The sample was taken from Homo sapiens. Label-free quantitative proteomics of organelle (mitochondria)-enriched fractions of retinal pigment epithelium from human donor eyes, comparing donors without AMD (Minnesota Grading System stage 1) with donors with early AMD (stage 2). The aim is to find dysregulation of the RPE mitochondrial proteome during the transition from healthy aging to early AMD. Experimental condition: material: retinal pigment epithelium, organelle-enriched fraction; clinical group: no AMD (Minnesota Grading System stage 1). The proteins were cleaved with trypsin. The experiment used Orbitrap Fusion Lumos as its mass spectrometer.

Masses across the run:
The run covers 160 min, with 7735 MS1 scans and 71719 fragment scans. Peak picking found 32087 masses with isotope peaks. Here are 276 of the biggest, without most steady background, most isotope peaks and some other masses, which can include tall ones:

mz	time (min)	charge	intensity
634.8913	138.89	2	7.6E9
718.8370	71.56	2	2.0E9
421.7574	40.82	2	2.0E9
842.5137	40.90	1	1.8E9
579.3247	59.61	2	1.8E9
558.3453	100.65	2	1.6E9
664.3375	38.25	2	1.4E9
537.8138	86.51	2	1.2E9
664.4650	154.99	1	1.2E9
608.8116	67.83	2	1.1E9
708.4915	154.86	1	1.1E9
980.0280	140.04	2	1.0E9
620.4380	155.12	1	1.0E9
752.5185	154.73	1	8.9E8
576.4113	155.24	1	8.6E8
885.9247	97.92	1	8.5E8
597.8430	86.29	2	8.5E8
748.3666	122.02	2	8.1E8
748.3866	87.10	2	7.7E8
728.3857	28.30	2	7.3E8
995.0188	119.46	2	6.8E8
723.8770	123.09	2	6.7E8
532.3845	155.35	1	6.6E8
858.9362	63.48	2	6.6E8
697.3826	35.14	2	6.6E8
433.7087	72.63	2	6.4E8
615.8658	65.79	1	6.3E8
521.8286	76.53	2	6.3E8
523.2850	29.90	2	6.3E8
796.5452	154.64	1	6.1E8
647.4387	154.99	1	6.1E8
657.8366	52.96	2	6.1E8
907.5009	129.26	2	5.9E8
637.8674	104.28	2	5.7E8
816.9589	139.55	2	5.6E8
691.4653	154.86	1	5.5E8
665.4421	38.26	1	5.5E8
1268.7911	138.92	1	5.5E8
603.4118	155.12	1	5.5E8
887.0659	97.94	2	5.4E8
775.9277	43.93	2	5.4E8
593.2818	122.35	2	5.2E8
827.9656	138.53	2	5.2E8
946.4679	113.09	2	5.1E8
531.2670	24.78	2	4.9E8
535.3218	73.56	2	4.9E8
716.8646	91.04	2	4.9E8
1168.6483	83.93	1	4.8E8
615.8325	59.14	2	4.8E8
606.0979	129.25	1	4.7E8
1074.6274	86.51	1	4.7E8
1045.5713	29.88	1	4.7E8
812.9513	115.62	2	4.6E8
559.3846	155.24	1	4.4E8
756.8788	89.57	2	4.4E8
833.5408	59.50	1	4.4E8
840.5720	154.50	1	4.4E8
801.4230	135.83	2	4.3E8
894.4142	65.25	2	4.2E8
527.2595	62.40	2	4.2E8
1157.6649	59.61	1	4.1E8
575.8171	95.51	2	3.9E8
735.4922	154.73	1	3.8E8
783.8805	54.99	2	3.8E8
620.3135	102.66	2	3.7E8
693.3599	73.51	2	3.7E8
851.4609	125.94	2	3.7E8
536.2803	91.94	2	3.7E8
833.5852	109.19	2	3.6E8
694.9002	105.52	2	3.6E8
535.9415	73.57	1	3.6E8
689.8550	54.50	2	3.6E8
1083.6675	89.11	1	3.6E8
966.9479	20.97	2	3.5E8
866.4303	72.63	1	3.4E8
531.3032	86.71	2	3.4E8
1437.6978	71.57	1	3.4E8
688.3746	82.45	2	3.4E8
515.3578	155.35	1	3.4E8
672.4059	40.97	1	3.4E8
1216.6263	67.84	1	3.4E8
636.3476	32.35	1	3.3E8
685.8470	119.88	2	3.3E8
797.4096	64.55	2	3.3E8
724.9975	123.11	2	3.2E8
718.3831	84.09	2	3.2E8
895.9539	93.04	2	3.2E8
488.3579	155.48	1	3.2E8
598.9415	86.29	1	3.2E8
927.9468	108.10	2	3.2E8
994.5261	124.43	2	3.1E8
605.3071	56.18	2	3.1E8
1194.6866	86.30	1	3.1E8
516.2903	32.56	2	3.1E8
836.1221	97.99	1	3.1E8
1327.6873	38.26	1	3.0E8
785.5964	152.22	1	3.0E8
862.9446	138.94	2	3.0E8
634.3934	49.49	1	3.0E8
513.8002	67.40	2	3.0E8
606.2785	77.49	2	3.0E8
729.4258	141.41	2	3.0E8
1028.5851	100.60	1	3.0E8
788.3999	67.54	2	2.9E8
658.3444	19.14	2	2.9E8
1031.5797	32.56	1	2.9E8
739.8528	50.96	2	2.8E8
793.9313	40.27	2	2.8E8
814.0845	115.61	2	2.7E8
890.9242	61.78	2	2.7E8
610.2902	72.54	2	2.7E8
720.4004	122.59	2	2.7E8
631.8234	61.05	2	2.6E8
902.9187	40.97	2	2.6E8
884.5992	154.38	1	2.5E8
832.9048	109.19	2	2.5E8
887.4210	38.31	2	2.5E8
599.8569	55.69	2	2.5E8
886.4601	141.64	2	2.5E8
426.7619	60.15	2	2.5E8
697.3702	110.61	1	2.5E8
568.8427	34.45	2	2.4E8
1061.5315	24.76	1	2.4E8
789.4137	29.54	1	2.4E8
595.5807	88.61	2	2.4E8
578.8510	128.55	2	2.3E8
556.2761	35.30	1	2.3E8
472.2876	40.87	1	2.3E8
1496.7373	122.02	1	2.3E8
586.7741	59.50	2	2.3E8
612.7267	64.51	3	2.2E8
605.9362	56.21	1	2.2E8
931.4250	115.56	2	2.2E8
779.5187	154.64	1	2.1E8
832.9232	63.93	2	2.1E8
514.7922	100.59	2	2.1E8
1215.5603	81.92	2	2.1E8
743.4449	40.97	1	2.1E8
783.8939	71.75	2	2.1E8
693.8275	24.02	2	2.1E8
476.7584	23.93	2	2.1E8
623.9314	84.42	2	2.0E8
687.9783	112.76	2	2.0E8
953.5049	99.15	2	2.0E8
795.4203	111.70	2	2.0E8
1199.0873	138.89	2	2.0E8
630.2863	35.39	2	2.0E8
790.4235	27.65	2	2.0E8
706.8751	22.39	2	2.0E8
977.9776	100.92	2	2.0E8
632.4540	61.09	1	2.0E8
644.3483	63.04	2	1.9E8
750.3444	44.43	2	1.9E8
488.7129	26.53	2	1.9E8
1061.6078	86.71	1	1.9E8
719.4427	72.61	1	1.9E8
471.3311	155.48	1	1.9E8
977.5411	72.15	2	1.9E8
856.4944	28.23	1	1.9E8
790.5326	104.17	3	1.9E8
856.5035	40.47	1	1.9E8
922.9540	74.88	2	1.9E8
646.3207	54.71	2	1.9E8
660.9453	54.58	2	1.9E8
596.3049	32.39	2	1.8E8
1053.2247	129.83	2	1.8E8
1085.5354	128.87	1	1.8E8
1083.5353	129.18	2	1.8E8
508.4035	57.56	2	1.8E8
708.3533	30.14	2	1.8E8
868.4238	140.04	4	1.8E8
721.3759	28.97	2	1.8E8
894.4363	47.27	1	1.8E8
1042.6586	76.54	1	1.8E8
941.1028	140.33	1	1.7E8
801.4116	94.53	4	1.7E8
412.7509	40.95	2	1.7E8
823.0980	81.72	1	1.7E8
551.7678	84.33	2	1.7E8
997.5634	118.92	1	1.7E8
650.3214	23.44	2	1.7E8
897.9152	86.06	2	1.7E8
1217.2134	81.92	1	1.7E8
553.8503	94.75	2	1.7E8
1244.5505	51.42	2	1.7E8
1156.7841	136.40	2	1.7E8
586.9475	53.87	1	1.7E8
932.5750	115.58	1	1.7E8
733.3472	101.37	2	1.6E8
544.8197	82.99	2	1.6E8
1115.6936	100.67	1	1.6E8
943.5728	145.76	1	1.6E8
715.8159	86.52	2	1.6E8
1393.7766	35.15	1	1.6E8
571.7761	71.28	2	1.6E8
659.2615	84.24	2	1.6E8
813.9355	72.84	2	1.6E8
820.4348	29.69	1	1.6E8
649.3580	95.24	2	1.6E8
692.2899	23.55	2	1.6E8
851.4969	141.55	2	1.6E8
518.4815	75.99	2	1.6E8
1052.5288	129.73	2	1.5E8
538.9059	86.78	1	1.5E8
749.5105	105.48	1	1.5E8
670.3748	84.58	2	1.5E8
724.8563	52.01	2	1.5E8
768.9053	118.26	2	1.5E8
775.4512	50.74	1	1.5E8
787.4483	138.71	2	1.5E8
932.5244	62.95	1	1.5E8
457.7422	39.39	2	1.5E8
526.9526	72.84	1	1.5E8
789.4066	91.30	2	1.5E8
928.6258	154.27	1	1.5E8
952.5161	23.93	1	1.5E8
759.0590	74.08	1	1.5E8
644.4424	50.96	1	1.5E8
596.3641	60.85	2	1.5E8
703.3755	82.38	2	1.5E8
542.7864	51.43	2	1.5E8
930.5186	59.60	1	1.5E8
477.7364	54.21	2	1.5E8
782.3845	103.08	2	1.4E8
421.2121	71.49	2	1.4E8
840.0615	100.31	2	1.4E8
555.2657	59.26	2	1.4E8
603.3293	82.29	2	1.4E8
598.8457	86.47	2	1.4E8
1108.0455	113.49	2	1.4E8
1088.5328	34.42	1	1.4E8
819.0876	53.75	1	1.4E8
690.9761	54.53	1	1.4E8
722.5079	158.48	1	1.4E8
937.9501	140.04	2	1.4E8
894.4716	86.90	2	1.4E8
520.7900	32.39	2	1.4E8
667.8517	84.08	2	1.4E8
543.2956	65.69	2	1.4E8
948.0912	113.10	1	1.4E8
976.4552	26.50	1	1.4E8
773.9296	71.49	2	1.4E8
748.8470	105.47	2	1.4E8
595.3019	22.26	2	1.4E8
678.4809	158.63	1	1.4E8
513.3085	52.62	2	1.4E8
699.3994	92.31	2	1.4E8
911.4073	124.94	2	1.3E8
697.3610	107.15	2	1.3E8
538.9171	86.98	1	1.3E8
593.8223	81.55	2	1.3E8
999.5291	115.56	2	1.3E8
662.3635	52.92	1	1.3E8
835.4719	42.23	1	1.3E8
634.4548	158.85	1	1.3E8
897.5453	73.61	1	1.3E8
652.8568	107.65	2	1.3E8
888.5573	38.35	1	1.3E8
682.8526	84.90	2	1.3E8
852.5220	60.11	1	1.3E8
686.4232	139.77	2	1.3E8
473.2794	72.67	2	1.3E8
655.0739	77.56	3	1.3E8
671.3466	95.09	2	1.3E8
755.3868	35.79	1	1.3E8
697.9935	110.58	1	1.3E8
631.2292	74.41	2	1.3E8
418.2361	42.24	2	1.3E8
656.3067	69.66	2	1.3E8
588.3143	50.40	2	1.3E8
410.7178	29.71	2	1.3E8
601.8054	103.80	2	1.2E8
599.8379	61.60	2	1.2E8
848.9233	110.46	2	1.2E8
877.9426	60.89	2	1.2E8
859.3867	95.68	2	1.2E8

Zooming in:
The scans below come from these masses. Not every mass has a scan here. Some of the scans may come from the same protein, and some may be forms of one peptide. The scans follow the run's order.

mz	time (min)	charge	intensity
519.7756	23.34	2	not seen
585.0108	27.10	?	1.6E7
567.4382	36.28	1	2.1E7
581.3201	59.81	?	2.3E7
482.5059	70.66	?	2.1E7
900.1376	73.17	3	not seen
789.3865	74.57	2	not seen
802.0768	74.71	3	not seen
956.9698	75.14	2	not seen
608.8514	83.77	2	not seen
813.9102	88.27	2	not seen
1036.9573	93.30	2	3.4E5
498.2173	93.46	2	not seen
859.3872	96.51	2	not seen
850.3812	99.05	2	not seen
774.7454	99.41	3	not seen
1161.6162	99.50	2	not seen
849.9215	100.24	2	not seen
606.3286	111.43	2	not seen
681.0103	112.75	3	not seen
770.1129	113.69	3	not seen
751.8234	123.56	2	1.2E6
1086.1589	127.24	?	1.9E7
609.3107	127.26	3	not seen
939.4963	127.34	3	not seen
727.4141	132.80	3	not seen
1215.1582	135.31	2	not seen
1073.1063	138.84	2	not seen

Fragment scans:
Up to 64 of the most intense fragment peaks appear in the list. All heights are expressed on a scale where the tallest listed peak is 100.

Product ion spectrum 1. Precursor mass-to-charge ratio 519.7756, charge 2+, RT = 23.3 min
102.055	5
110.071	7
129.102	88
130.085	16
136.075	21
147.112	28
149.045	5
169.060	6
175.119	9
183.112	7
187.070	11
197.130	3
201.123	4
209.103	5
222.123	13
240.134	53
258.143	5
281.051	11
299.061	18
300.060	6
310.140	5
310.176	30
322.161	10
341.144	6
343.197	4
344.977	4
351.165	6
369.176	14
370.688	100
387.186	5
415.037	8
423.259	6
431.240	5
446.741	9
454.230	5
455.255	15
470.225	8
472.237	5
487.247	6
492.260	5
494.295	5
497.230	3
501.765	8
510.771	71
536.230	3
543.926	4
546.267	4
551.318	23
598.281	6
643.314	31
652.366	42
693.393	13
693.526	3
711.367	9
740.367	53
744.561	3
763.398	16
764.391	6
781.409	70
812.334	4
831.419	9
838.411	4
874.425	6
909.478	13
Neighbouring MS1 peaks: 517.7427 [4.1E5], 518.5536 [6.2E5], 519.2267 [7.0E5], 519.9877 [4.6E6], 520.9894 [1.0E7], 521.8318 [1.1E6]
Sequence: EKETGALYK (99%)
Source protein: UDP-glucose:glycoprotein glucosyltransferase 1 (UGGT1, Q9NYU2)
Identified fragments:
- a1, 102.055
- y1-H2O, 129.102
- y1-NH3, 130.085
- imm Y, 136.075
- y1, 147.112
- b2-H2O, 240.134
- b2, 258.143
- y2, 310.176
- TGAL internal, 343.197
- b3-H2O, 369.176
- b3, 387.186
- y3, 423.259
- y8-NH3 2+, 446.741
- y8 2+, 455.255
- b4-H2O, 470.225
- y4, 494.295
- precursor-H2O 2+, 510.771
- y5, 551.318
- b6-H2O, 598.281
- y6, 652.366
- b7-H2O, 711.367
- y7-H2O, 763.398
- y7, 781.409
- b8-H2O, 874.425

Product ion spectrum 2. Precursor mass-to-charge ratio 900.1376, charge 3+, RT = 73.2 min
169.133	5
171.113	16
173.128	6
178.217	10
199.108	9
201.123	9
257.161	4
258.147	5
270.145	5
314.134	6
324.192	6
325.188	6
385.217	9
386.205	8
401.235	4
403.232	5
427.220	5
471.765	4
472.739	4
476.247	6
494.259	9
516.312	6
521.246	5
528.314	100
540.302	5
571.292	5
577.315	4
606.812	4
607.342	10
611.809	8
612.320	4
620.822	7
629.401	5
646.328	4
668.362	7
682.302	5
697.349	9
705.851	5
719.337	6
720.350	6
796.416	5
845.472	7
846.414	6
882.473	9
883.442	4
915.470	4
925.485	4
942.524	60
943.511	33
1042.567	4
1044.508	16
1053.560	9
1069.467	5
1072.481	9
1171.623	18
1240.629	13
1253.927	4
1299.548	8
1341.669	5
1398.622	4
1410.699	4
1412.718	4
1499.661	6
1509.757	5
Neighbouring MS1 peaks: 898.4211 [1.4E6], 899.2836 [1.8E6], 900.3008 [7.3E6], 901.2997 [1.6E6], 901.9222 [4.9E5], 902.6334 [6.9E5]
Sequence: TPPTANHPVEPVTSVTQPSELLQQK (99%)
Source protein: Protein transport protein Sec24B (SEC24B, O95487)
Identified fragments:
- a2, 171.113
- VT-CO internal, 173.128
- b2, 199.108
- VT internal, 201.123
- y2-H2O, 257.161
- y2-NH3, 258.147
- PTA internal, 270.145
- PSE internal, 314.134
- y3-H2O, 385.217
- y3-NH3, 386.205
- y3, 403.232
- EPVT internal, 427.220
- y8 2+, 471.765
- y4, 516.312
- PTANH internal, 521.246
- PSELL internal, 540.302
- b11 2+, 571.292
- y10-H2O 2+, 577.315
- b12-H2O 2+, 611.809
- b12 2+, 620.822
- y5, 629.401
- PSELLQ internal, 668.362
- b14-H2O 2+, 705.851
- b7, 719.337
- y7, 845.472
- b9, 915.470
- y8-NH3, 925.485
- y8, 942.524
- b10, 1044.508
- y9-NH3, 1053.560
- y10, 1171.623
- b12, 1240.629
- b13, 1341.669
- b14-H2O, 1410.699
- b15-H2O, 1509.757

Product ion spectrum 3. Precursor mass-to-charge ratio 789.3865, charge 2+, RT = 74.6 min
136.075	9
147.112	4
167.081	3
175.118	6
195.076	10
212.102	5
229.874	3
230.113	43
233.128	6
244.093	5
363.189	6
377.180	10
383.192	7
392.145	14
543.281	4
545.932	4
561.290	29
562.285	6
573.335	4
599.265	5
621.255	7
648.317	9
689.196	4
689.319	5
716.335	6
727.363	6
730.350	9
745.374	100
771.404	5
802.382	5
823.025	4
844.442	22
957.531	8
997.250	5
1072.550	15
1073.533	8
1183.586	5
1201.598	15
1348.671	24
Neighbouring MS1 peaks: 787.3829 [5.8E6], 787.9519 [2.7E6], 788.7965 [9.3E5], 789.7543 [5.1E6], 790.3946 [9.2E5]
Sequence: TQFEDLVPSPTSEK (99%)
Source protein: Dystrobrevin alpha (DTNA, Q9Y4J8)
Identified fragments:
- y1, 147.112
- b2-H2O, 212.102
- b2, 230.113
- y3, 363.189
- b3, 377.180
- PSPT internal, 383.192
- FED internal, 392.145
- y5-H2O, 543.281
- y5, 561.290
- PSPTSE internal, 599.265
- b5, 621.255
- y6, 648.317
- b6-H2O, 716.335
- y7-H2O, 727.363
- y13-NH3 2+, 730.350
- y7, 745.374
- y8, 844.442
- y9, 957.531
- y10, 1072.550
- y11-H2O, 1183.586
- y11, 1201.598
- y12, 1348.671

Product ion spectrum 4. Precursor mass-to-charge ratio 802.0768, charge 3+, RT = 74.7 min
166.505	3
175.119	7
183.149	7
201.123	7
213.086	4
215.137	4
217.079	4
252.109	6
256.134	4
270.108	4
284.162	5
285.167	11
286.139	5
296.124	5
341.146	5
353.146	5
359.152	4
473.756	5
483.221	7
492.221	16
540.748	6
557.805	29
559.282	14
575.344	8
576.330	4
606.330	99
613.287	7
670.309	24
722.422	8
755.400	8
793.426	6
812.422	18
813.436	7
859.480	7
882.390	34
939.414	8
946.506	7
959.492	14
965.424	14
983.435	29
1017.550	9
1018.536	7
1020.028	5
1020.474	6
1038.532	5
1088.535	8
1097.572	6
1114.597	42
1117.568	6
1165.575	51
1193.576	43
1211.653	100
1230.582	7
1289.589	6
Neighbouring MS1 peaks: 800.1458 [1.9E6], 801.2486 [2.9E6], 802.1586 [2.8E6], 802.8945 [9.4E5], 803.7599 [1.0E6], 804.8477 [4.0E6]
Sequence: RQPC[+57.0215]AGPDTPIPPASHFSLSLR (99%)
Source protein: Inositol polyphosphate 5-phosphatase K (INPP5K, Q9BT40)
Identified fragments:
- y1, 175.119
- SL internal, 201.123
- PD internal, 213.086
- GPD internal, 270.108
- b2, 285.167
- AGPD internal, 341.146
- y8 2+, 473.756
- b9-H2O 2+, 483.221
- b9 2+, 492.221
- b10 2+, 540.748
- y10 2+, 557.805
- y11 2+, 606.330
- b5, 613.287
- b6, 670.309
- y6, 722.422
- y7, 859.480
- b8, 882.390
- y8, 946.506
- b9-H2O, 965.424
- b9, 983.435
- y9, 1017.550
- y10-NH3, 1097.572
- y10, 1114.597
- a11, 1165.575
- b11, 1193.576
- y11, 1211.653

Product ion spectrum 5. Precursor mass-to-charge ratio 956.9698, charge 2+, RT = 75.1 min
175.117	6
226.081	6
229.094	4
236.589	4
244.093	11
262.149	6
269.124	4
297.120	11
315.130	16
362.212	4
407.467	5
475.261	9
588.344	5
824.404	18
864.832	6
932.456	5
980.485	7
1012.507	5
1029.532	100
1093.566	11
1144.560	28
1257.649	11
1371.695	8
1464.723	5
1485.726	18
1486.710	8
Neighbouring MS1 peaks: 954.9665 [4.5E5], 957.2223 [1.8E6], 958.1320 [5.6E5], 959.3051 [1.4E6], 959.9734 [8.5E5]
Sequence: ENALNNLDPNTELNVSR (99%)
Source protein: Dystrobrevin alpha (DTNA, Q9Y4J8)
Identified fragments:
- y1, 175.117
- b2-H2O, 226.081
- NN internal, 229.094
- b2, 244.093
- y2, 262.149
- b3-H2O, 297.120
- b3, 315.130
- y4, 475.261
- y5, 588.344
- y9-NH3, 1012.507
- y9, 1029.532
- y10, 1144.560
- y11, 1257.649
- y12, 1371.695
- y13, 1485.726

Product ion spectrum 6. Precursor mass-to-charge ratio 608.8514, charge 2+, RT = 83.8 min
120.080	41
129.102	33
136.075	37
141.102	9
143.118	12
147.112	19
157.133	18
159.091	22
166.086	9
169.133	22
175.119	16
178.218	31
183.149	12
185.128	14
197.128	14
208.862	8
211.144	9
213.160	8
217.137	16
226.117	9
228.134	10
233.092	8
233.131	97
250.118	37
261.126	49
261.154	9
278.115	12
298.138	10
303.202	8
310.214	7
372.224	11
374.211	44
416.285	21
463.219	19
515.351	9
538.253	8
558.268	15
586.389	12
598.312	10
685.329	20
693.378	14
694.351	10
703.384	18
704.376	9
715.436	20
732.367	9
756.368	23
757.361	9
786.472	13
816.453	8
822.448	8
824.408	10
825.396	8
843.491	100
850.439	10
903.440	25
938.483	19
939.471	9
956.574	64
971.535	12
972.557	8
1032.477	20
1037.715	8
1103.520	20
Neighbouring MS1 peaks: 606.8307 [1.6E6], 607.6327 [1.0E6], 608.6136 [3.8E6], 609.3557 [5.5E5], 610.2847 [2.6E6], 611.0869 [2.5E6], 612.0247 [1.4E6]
Sequence: M[+15.9949]LLGAEAVGLVK (99%)
Source protein: Anoctamin-10 (ANO10, Q9NW15)
Identified fragments:
- y1-H2O, 129.102
- y1, 147.112
- b2-CH4SO, 197.128
- AVG internal, 228.134
- a2, 233.131
- b2, 261.126
- b3-CH4SO, 310.214
- b3, 374.211
- y4, 416.285
- y5, 515.351
- y6, 586.389
- y7, 715.436
- y8, 786.472
- y9, 843.491
- y10, 956.574
- b10, 971.535

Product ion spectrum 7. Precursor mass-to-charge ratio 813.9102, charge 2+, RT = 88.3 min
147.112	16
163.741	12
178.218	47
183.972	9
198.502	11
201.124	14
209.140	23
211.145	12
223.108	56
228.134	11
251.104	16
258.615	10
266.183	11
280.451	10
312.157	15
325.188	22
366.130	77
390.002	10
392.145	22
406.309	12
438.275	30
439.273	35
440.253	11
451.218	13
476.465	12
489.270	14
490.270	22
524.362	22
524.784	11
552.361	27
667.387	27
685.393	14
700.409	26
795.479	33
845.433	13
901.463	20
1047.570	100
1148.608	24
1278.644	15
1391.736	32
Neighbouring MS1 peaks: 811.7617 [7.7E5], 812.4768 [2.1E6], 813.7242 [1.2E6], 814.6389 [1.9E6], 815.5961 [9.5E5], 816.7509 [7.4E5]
Sequence: SYDLTPVDKFWQK (90%)
Source protein: Sec1 family domain-containing protein 1 (SCFD1, Q8WVM8)
Identified fragments:
- y1, 147.112
- a2, 223.108
- b2, 251.104
- PVD internal, 312.157
- b3, 366.130
- PVDK internal, 440.253
- VDKF internal, 490.270
- y8, 1047.570
- y9, 1148.608

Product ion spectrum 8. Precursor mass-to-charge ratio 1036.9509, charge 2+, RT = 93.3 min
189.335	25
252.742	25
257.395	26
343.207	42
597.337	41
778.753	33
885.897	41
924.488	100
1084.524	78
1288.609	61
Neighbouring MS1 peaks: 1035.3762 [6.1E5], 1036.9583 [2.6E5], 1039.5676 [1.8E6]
Sequence: [+42.0106]-MEPAGPC[+57.0215]GFC[+57.0215]PAGEVQPAR (90%)
Source protein: Zinc finger HIT domain-containing protein 2 (ZNHIT2, Q9UHR6)
Identified fragments:
- y3, 343.207
- y17 2+, 885.897
- y9, 924.488
- y10, 1084.524
- y12, 1288.609

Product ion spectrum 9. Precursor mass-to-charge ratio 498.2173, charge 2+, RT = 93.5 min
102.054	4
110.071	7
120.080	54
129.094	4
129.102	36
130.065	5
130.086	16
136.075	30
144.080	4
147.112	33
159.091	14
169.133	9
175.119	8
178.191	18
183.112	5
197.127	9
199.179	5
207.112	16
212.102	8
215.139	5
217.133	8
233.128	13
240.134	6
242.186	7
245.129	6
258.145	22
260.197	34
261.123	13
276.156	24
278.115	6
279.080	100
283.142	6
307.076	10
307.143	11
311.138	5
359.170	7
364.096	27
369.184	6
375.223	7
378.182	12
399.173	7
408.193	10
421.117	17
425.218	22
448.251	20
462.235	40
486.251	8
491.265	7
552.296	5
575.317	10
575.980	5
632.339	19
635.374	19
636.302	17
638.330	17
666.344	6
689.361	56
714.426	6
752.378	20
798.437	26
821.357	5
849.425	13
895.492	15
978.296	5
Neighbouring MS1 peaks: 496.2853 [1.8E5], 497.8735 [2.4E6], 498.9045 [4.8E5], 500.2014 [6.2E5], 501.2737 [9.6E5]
Sequence: C[+39.9949]YGGLWEK (75%)
Source protein: Inositol polyphosphate 5-phosphatase K (INPP5K, Q9BT40), if the peptide is right
Identified fragments:
- imm E, 102.054
- y1-H2O, 129.102
- y1-NH3, 130.086
- imm Y, 136.075
- y1, 147.112
- imm W, 159.091
- y2-H2O, 258.145
- y2, 276.156
- YGG internal, 278.115
- a2, 279.080
- b2, 307.076
- b3, 364.096
- b4, 421.117
- y3, 462.235
- y4, 575.317
- y5, 632.339
- y6, 689.361

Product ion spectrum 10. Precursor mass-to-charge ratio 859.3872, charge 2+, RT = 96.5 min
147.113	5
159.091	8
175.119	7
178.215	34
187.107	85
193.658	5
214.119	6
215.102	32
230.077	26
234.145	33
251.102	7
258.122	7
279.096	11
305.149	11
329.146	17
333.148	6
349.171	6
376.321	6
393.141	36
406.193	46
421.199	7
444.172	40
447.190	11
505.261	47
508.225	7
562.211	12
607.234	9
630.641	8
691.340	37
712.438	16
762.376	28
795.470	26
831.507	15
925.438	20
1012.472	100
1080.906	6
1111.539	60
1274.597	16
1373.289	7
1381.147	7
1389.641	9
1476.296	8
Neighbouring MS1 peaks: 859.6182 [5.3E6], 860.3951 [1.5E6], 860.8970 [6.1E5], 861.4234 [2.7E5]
Sequence: DVNDYVSYAWVGDSK (99%)
Source protein: Inositol polyphosphate 5-phosphatase K (INPP5K, Q9BT40)
Identified fragments:
- y1, 147.113
- imm W, 159.091
- a2, 187.107
- VN internal, 214.119
- b2, 215.102
- ND internal, 230.077
- y2, 234.145
- SY internal, 251.102
- AW internal, 258.122
- DY internal, 279.096
- b3, 329.146
- y3, 349.171
- NDY internal, 393.141
- y4, 406.193
- b4, 444.172
- y5, 505.261
- b5, 607.234
- y6, 691.340
- y7, 762.376
- y8, 925.438
- y9, 1012.472
- y10, 1111.539
- y11, 1274.597
- y12, 1389.641

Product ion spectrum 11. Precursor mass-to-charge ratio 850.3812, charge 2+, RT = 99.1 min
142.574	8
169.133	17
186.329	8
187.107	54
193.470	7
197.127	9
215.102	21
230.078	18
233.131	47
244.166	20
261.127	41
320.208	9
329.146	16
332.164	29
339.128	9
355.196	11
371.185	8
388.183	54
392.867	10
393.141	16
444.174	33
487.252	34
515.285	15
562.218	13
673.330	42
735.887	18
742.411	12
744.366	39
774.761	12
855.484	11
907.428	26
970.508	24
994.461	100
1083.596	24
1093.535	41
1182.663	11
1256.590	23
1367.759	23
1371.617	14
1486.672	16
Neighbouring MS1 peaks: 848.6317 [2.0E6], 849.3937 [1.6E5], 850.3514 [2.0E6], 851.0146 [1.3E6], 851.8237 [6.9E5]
Against scan 10, this peptide measures about 18.01 Da lighter. Shared peaks include that scan's b2, b3 and b4. Moved by the same mass: scan 10's y4 to 388.183, y5 to 487.252, y6 to 673.330, y7 to 744.366, y8 to 907.428.
Sequence: DVNDYVSYAWVGD[-18.0106]SK (65%); or DVNDYVSYAWVGDS[-18.0106]K (20%)
Source protein: Inositol polyphosphate 5-phosphatase K (INPP5K, Q9BT40)
Identified fragments (first sequence):
- a2, 187.107
- b2, 215.102
- ND internal, 230.078
- b3, 329.146
- y4, 388.183
- NDY internal, 393.141
- b4, 444.174
- y5, 487.252
- y6, 673.330
- y7, 744.366
- y8, 907.428
- y9, 994.461
- y10, 1093.535
- y11, 1256.590
- y12, 1371.617

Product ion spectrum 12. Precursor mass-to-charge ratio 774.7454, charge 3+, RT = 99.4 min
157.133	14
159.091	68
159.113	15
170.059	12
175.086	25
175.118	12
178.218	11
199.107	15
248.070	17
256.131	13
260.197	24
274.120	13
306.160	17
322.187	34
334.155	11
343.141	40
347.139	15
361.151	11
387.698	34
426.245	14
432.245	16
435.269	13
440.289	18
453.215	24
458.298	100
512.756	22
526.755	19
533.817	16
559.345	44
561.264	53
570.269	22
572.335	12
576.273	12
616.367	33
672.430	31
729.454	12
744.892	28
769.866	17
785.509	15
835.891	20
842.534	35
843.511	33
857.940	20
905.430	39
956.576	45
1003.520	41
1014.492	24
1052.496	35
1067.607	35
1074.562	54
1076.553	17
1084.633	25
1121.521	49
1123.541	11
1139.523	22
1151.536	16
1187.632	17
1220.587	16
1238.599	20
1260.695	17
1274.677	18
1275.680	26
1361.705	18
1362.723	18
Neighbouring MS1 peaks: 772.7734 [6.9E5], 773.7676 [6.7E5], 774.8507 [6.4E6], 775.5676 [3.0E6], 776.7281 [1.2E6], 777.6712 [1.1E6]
Sequence: AIHIHSDMFSVQNGLLTPTLK (99%)
Source protein: Long-chain-fatty-acid--CoA ligase 6 (ACSL6, Q9UKU0)
Identified fragments:
- a2, 157.133
- TP internal, 199.107
- y2, 260.197
- b3, 322.187
- b7 2+, 387.698
- b4, 435.269
- y4-H2O, 440.289
- b8 2+, 453.215
- y4, 458.298
- b9 2+, 526.755
- y10-H2O 2+, 533.817
- y5, 559.345
- b10-H2O 2+, 561.264
- b10 2+, 570.269
- b5, 572.335
- y6, 672.430
- y7, 785.509
- y8, 842.534
- b8, 905.430
- y9, 956.576
- b9, 1052.496
- y10-NH3, 1067.607
- y10, 1084.633
- b10-H2O, 1121.521
- b10, 1139.523
- b11-H2O, 1220.587
- b11, 1238.599

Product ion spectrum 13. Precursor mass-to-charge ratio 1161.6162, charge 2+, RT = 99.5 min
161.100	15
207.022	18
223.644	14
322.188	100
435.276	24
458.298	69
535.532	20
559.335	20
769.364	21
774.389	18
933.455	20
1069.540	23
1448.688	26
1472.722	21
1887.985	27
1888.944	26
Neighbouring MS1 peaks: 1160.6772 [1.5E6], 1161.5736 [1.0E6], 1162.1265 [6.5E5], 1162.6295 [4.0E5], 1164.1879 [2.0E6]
Same neutral mass as scan 12, at another charge and at about the same time. Shared peaks include scan 12's b3, b4, y4 and y5.
Sequence: AIHIHSDMFSVQNGLLTPTLK (90%)
Source protein: Long-chain-fatty-acid--CoA ligase 6 (ACSL6, Q9UKU0)
Identified fragments:
- b3, 322.188
- b4, 435.276
- y4, 458.298
- y5, 559.335
- b14 2+, 769.364
- b7, 774.389
- y19 2+, 1069.540
- y17, 1887.985

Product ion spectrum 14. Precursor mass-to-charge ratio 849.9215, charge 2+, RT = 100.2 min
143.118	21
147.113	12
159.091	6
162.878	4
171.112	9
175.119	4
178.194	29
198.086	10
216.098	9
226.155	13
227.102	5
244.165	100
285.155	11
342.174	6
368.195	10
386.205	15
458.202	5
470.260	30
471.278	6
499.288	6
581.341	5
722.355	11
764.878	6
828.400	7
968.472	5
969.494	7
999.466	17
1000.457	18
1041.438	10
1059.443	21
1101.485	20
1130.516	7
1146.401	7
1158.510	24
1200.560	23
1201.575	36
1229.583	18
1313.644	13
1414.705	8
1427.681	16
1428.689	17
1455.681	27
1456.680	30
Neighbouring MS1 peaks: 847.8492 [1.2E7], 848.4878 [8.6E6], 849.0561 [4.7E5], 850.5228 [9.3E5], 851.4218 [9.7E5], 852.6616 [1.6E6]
Sequence: GINTLVTYDMVPEPK, carrying a sodium ion in place of a proton (+21.982 Da) at an undetermined site (90%)
Source protein: Cytochrome c oxidase subunit 5A, mitochondrial (COX5A, P20674)
Identified fragments:
- a2, 143.118
- y1, 147.113
- b2, 171.112
- NT-H2O internal, 198.086
- NT internal, 216.098
- y2-H2O, 226.155
- PE internal, 227.102
- y2, 244.165
- b3, 285.155
- b4-H2O, 368.195
- b4, 386.205
- y4, 470.260
- b5, 499.288
- y13 2+, 764.878
- b9, 999.466
- y9, 1101.485
- b10, 1130.516
- y10, 1200.560
- b11, 1229.583
- y11, 1313.644
- a13, 1427.681
- a13 M+1, 1428.689
- b13, 1455.681
- b13 M+1, 1456.680

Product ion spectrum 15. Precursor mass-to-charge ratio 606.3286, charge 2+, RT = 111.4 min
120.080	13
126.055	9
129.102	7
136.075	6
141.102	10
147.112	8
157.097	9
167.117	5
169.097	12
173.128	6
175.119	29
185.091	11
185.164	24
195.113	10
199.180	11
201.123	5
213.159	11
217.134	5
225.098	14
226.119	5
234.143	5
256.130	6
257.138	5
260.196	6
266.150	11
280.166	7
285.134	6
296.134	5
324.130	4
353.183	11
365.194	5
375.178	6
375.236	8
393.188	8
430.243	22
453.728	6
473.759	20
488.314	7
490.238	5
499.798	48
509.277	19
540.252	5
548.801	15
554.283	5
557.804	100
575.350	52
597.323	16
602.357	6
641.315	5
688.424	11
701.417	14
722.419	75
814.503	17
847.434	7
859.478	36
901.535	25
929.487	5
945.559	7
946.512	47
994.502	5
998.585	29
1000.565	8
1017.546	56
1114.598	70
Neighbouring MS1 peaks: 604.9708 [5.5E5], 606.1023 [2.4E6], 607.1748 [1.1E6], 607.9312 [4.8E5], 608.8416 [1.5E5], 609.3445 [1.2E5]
Compared with scan 4, the neutral mass is about 1192.57 Da lighter. Recurring here: scan 4's y1, y6, y7, y8, y8 2+, y9, y10 and y10 2+.
Sequence: PPASHFSLSLR (99%)
Source protein: Inositol polyphosphate 5-phosphatase K (INPP5K, Q9BT40)
Identified fragments:
- imm F, 120.080
- PA-CO internal, 141.102
- a2, 167.117
- PA internal, 169.097
- SL-CO internal, 173.128
- y1, 175.119
- b2, 195.113
- SL internal, 201.123
- SH internal, 225.098
- PAS internal, 256.130
- HF-CO internal, 257.138
- b3, 266.150
- HF internal, 285.134
- ASH internal, 296.134
- b4, 353.183
- y3, 375.236
- PASH internal, 393.188
- y7 2+, 430.243
- b9-H2O 2+, 453.728
- y8 2+, 473.759
- y4, 488.314
- b5, 490.238
- y9 2+, 509.277
- PASHF internal, 540.252
- y10-H2O 2+, 548.801
- y10 2+, 557.804
- y5, 575.350
- precursor-H2O 2+, 597.323
- y6, 722.419
- y7, 859.478
- y8-NH3, 929.487
- y8, 946.512
- y9, 1017.546
- y10, 1114.598

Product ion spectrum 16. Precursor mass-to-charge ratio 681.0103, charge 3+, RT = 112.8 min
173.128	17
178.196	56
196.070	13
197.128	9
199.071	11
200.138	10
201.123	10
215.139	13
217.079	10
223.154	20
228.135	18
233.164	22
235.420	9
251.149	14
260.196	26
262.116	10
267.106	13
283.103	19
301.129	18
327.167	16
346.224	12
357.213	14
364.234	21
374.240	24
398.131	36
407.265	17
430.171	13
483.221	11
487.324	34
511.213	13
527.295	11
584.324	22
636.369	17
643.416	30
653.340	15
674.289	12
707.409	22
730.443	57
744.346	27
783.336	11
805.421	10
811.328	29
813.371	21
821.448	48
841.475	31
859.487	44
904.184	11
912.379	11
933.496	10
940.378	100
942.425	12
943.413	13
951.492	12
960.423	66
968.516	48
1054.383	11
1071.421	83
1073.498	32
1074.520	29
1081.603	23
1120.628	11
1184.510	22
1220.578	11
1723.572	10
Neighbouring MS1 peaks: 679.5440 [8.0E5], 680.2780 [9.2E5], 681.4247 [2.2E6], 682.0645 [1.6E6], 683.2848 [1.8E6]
Sequence: HILYGC[+57.0215]SELFNATQFIK (99%)
Source protein: Sec1 family domain-containing protein 1 (SCFD1, Q8WVM8)
Identified fragments:
- a2, 223.154
- b2, 251.149
- y2, 260.196
- b3-H2O, 346.224
- b3, 364.234
- y3, 407.265
- b4, 527.295
- b5, 584.324
- y5, 636.369
- y6, 707.409
- b6, 744.346
- b7-H2O, 813.371
- y7, 821.448
- y8-NH3, 951.492
- b8, 960.423
- y8, 968.516
- b9, 1073.498
- y9, 1081.603
- b10, 1220.578

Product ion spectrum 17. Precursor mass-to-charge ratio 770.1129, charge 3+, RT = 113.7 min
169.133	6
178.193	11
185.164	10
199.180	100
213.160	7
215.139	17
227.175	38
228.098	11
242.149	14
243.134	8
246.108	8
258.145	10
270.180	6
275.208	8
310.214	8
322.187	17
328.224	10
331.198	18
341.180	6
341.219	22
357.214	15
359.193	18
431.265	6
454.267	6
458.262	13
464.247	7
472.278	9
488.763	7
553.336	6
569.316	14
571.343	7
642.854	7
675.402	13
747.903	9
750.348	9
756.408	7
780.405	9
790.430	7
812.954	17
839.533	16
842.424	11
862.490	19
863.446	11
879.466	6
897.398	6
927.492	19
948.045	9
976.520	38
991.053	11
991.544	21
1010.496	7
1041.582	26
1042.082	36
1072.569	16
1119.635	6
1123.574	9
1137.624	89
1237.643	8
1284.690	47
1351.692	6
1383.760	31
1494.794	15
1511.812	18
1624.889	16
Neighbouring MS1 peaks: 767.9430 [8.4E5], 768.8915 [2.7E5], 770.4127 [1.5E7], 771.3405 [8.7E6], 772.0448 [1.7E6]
Sequence: LLTSGIVIQVFPLHDSEALKK (99%)
Source protein: Anoctamin-10 (ANO10, Q9NW15)
Identified fragments:
- IV-CO internal, 185.164
- a2, 199.180
- IV internal, 213.160
- LT internal, 215.139
- b2, 227.175
- TSG-H2O internal, 228.098
- IQ internal, 242.149
- TSG internal, 246.108
- SGI internal, 258.145
- GIV internal, 270.180
- y2, 275.208
- b3-H2O, 310.214
- b3, 328.224
- VIQ internal, 341.219
- SGIV internal, 357.214
- LTSG internal, 359.193
- b5-H2O, 454.267
- y8 2+, 464.247
- b5, 472.278
- y10 2+, 569.316
- y5-NH3, 571.343
- y11 2+, 642.854
- y6, 675.402
- y13-NH3 2+, 747.903
- y13 2+, 756.408
- y7, 790.430
- y14 2+, 812.954
- y15 2+, 862.490
- y8, 927.492
- y18 2+, 991.053
- y19 2+, 1041.582
- y19 2+ M+1, 1042.082
- y10, 1137.624
- y11, 1284.690
- y12, 1383.760
- y13-NH3, 1494.794
- y13, 1511.812
- y14, 1624.889

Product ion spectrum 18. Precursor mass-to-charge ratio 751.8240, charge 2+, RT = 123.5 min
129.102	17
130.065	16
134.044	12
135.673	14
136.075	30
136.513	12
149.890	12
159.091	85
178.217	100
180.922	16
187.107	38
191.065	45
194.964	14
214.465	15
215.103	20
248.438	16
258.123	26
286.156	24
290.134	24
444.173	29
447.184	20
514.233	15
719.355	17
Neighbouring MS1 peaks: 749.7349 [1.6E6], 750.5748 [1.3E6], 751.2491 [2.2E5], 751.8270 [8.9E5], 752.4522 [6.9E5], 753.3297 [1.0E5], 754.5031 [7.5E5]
Compared with scan 10, the neutral mass is about 215.13 Da lighter. The peaks in common include scan 10's b2 and b4. Shifted by that mass: scan 10's y3 to 134.044 (y1 here), y4 to 191.065 (y2 here), y5 to 290.134 (y3 here).
Sequence: DVNDYVSYAWVGD (85%)
Source protein: Inositol polyphosphate 5-phosphatase K (INPP5K, Q9BT40)
Identified fragments:
- y1, 134.044
- imm Y, 136.075
- imm W, 159.091
- a2, 187.107
- y2, 191.065
- b2, 215.103
- AW internal, 258.123
- WV internal, 286.156
- y3, 290.134
- b4, 444.173

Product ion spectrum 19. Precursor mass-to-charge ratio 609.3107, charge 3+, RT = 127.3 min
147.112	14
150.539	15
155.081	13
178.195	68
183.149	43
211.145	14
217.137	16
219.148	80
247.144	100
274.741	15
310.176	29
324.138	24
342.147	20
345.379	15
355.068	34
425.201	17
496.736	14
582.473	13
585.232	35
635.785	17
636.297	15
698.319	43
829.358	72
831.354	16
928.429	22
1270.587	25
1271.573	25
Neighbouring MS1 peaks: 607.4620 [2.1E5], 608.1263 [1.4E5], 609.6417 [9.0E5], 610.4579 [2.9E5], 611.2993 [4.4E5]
Sequence: VFVPLPGSTVMLC[+57.0215]DYK (99%)
Source protein: Protein odr-4 homolog (ODR4, Q5SWX8)
Identified fragments:
- y1, 147.112
- PG internal, 155.081
- PL-CO internal, 183.149
- PL internal, 211.145
- a2, 219.148
- b2, 247.144
- y2, 310.176
- y3, 425.201
- y4, 585.232
- y11 2+, 635.785
- y5, 698.319
- y6, 829.358
- y7, 928.429
- y11, 1270.587

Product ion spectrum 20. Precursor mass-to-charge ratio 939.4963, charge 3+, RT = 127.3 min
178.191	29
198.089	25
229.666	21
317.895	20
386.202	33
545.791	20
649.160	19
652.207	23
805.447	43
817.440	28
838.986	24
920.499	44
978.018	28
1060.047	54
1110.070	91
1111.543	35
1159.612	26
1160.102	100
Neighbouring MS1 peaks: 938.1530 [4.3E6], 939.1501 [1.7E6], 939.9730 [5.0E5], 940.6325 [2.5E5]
Sequence: GINTLVTYDMVPEPKIIDAALRAC[+57.0215]R (90%)
Source protein: Cytochrome c oxidase subunit 5A, mitochondrial (COX5A, P20674)
Identified fragments:
- b4, 386.202
- y14 2+, 805.447
- y7, 817.440
- y16 2+, 920.499
- y17 2+, 978.018
- y19 2+, 1110.070
- y20 2+, 1159.612

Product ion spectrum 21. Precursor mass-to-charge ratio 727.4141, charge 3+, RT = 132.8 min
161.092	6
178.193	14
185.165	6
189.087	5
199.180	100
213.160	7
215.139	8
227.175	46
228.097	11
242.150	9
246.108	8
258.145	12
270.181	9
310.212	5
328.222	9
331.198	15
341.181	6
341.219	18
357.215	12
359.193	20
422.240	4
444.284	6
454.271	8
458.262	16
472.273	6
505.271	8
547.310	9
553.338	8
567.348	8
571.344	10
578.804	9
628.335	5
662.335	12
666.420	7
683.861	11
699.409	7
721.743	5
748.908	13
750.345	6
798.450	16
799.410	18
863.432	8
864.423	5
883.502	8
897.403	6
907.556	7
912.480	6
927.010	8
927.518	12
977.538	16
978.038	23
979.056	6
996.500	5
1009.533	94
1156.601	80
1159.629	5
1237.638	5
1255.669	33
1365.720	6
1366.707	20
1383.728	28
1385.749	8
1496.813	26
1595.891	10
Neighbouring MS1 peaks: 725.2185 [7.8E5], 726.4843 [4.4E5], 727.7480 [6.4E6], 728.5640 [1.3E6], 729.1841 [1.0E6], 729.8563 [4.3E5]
Against scan 17, this peptide measures about 128.10 Da lighter. Shared peaks include that scan's b2, b3 and b5. Moved by the same mass, divided by the ion's charge: scan 17's y6 to 547.310 (y5 here), y7 to 662.335 (y6 here), y10 to 1009.533 (y9 here), y10 2+ to 505.271 (y9 2+ here), y11 to 1156.601 (y10 here).
Sequence: LLTSGIVIQVFPLHDSEALK (99%)
Source protein: Anoctamin-10 (ANO10, Q9NW15)
Identified fragments:
- TS-CO internal, 161.092
- IV-CO internal, 185.165
- TS internal, 189.087
- a2, 199.180
- IV internal, 213.160
- LT internal, 215.139
- b2, 227.175
- TSG-H2O internal, 228.097
- IQ internal, 242.150
- TSG internal, 246.108
- SGI internal, 258.145
- GIV internal, 270.181
- b3-H2O, 310.212
- b3, 328.222
- VIQ internal, 341.219
- SGIV internal, 357.215
- LTSG internal, 359.193
- a5, 444.284
- b5-H2O, 454.271
- b5, 472.273
- y9 2+, 505.271
- y5, 547.310
- b6-H2O, 567.348
- y10 2+, 578.804
- y11 2+, 628.335
- y6, 662.335
- b7-H2O, 666.420
- y12-NH3 2+, 683.861
- precursor-NH3 3+, 721.743
- y13 2+, 748.908
- y14 2+, 798.450
- y16 2+, 883.502
- b9-H2O, 907.556
- y8, 912.480
- y17 2+, 927.010
- y17 2+ M+1, 927.518
- y18 2+, 977.538
- y18 2+ M+1, 978.038
- y9, 1009.533
- y10, 1156.601
- y11, 1255.669
- y12-H2O, 1365.720
- y12-NH3, 1366.707
- y12, 1383.728
- y13, 1496.813
- y14, 1595.891

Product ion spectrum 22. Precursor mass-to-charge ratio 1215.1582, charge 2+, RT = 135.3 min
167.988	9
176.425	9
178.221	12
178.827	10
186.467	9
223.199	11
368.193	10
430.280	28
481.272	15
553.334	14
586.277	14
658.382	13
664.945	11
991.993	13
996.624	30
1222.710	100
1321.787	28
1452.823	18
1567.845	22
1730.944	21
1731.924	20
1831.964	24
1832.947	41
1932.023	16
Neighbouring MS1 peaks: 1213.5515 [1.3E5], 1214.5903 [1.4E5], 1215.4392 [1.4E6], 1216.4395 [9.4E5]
Sequence: GINTLVTYDMVPEPKIIDAALR (90%)
Source protein: Cytochrome c oxidase subunit 5A, mitochondrial (COX5A, P20674)
Identified fragments:
- b4-H2O, 368.193
- y4, 430.280
- b5-H2O, 481.272
- y6, 658.382
- b18-NH3 2+, 991.993
- y9, 996.624
- y11, 1222.710
- y12, 1321.787
- y13, 1452.823
- y14, 1567.845
- y15, 1730.944
- y16, 1831.964

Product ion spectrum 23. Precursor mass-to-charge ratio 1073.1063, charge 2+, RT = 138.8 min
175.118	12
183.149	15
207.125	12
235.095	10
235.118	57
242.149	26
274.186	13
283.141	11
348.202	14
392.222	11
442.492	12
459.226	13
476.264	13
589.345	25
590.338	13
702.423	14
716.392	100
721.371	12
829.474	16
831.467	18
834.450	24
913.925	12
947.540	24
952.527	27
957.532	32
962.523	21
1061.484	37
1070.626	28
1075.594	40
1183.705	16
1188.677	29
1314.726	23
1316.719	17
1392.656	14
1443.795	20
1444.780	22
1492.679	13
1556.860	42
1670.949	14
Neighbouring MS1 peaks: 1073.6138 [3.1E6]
Sequence: LQPHLLEMLIQLPANSVTK (99%)
Source protein: GPI-anchor transamidase component PIGT (PIGT, Q969N2)
Identified fragments:
- PH-CO internal, 207.125
- PH internal, 235.118
- b2, 242.149
- PAN internal, 283.141
- PHL internal, 348.202
- b4-NH3, 459.226
- b4, 476.264
- b5, 589.345
- b6, 702.423
- y7, 716.392
- PHLLEM internal, 721.371
- y8, 829.474
- b7, 831.467
- y17 2+, 952.527
- y9, 957.532
- b8, 962.523
- y10, 1070.626
- b9, 1075.594
- y11, 1183.705
- b10, 1188.677
- y12, 1314.726
- b11, 1316.719
- y13, 1443.795
- y14, 1556.860

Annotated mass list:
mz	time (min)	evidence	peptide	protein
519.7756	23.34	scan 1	EKETGALYK	UGGT1
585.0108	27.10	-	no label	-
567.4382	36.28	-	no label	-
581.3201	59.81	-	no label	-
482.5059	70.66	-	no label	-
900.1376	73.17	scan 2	TPPTANHPVEPVTSVTQPSELLQQK	SEC24B
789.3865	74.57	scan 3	TQFEDLVPSPTSEK	DTNA
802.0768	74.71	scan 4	RQPC[+57.0215]AGPDTPIPPASHFSLSLR	INPP5K
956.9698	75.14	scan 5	ENALNNLDPNTELNVSR	DTNA
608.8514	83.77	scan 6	M[+15.9949]LLGAEAVGLVK	ANO10
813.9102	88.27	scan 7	SYDLTPVDKFWQK	SCFD1
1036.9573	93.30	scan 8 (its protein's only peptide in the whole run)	[+42.0106]-MEPAGPC[+57.0215]GFC[+57.0215]PAGEVQPAR	ZNHIT2 (rests on one peptide)
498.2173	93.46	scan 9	C[+39.9949]YGGLWEK (uncertain)	INPP5K, if the peptide is right
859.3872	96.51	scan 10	DVNDYVSYAWVGDSK	INPP5K
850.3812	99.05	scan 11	DVNDYVSYAWVGD[-18.0106]SK (site uncertain)	INPP5K
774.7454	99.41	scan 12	AIHIHSDMFSVQNGLLTPTLK	ACSL6
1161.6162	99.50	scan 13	AIHIHSDMFSVQNGLLTPTLK	ACSL6
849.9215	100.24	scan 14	GINTLVTYDMVPEPK with a sodium ion in place of a proton (+21.982 Da) (unlocalised)	COX5A
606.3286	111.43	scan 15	PPASHFSLSLR	INPP5K
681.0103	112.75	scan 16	HILYGC[+57.0215]SELFNATQFIK	SCFD1
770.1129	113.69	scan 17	LLTSGIVIQVFPLHDSEALKK	ANO10
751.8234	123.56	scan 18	DVNDYVSYAWVGD	INPP5K
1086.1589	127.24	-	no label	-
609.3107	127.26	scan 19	VFVPLPGSTVMLC[+57.0215]DYK	ODR4
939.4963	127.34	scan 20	GINTLVTYDMVPEPKIIDAALRAC[+57.0215]R	COX5A
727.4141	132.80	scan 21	LLTSGIVIQVFPLHDSEALK	ANO10
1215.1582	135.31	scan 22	GINTLVTYDMVPEPKIIDAALR	COX5A
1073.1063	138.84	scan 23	LQPHLLEMLIQLPANSVTK	PIGT

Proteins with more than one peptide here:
- Scans 3 and 5: 2 peptides of Dystrobrevin alpha (DTNA, Q9Y4J8). These scans cover residues 64-80 and 654-667 of its 743 residues.
- Scans 4, 10, 11, 15 and 18: 4 peptides of Inositol polyphosphate 5-phosphatase K (INPP5K, Q9BT40). These scans cover residues 277-298 and 372-386 of its 448 residues. Scan 9 may belong here too.
- Scans 6, 17 and 21: 3 peptides of Anoctamin-10 (ANO10, Q9NW15). These scans cover residues 79-90 and 161-181 of its 660 residues.
- Scans 7 and 16: 2 peptides of Sec1 family domain-containing protein 1 (SCFD1, Q8WVM8). These scans cover residues 316-328 and 618-634 of its 642 residues.
- Scans 14, 20 and 22: 3 peptides of Cytochrome c oxidase subunit 5A, mitochondrial (COX5A, P20674). These scans cover residues 73-97 of its 150 residues.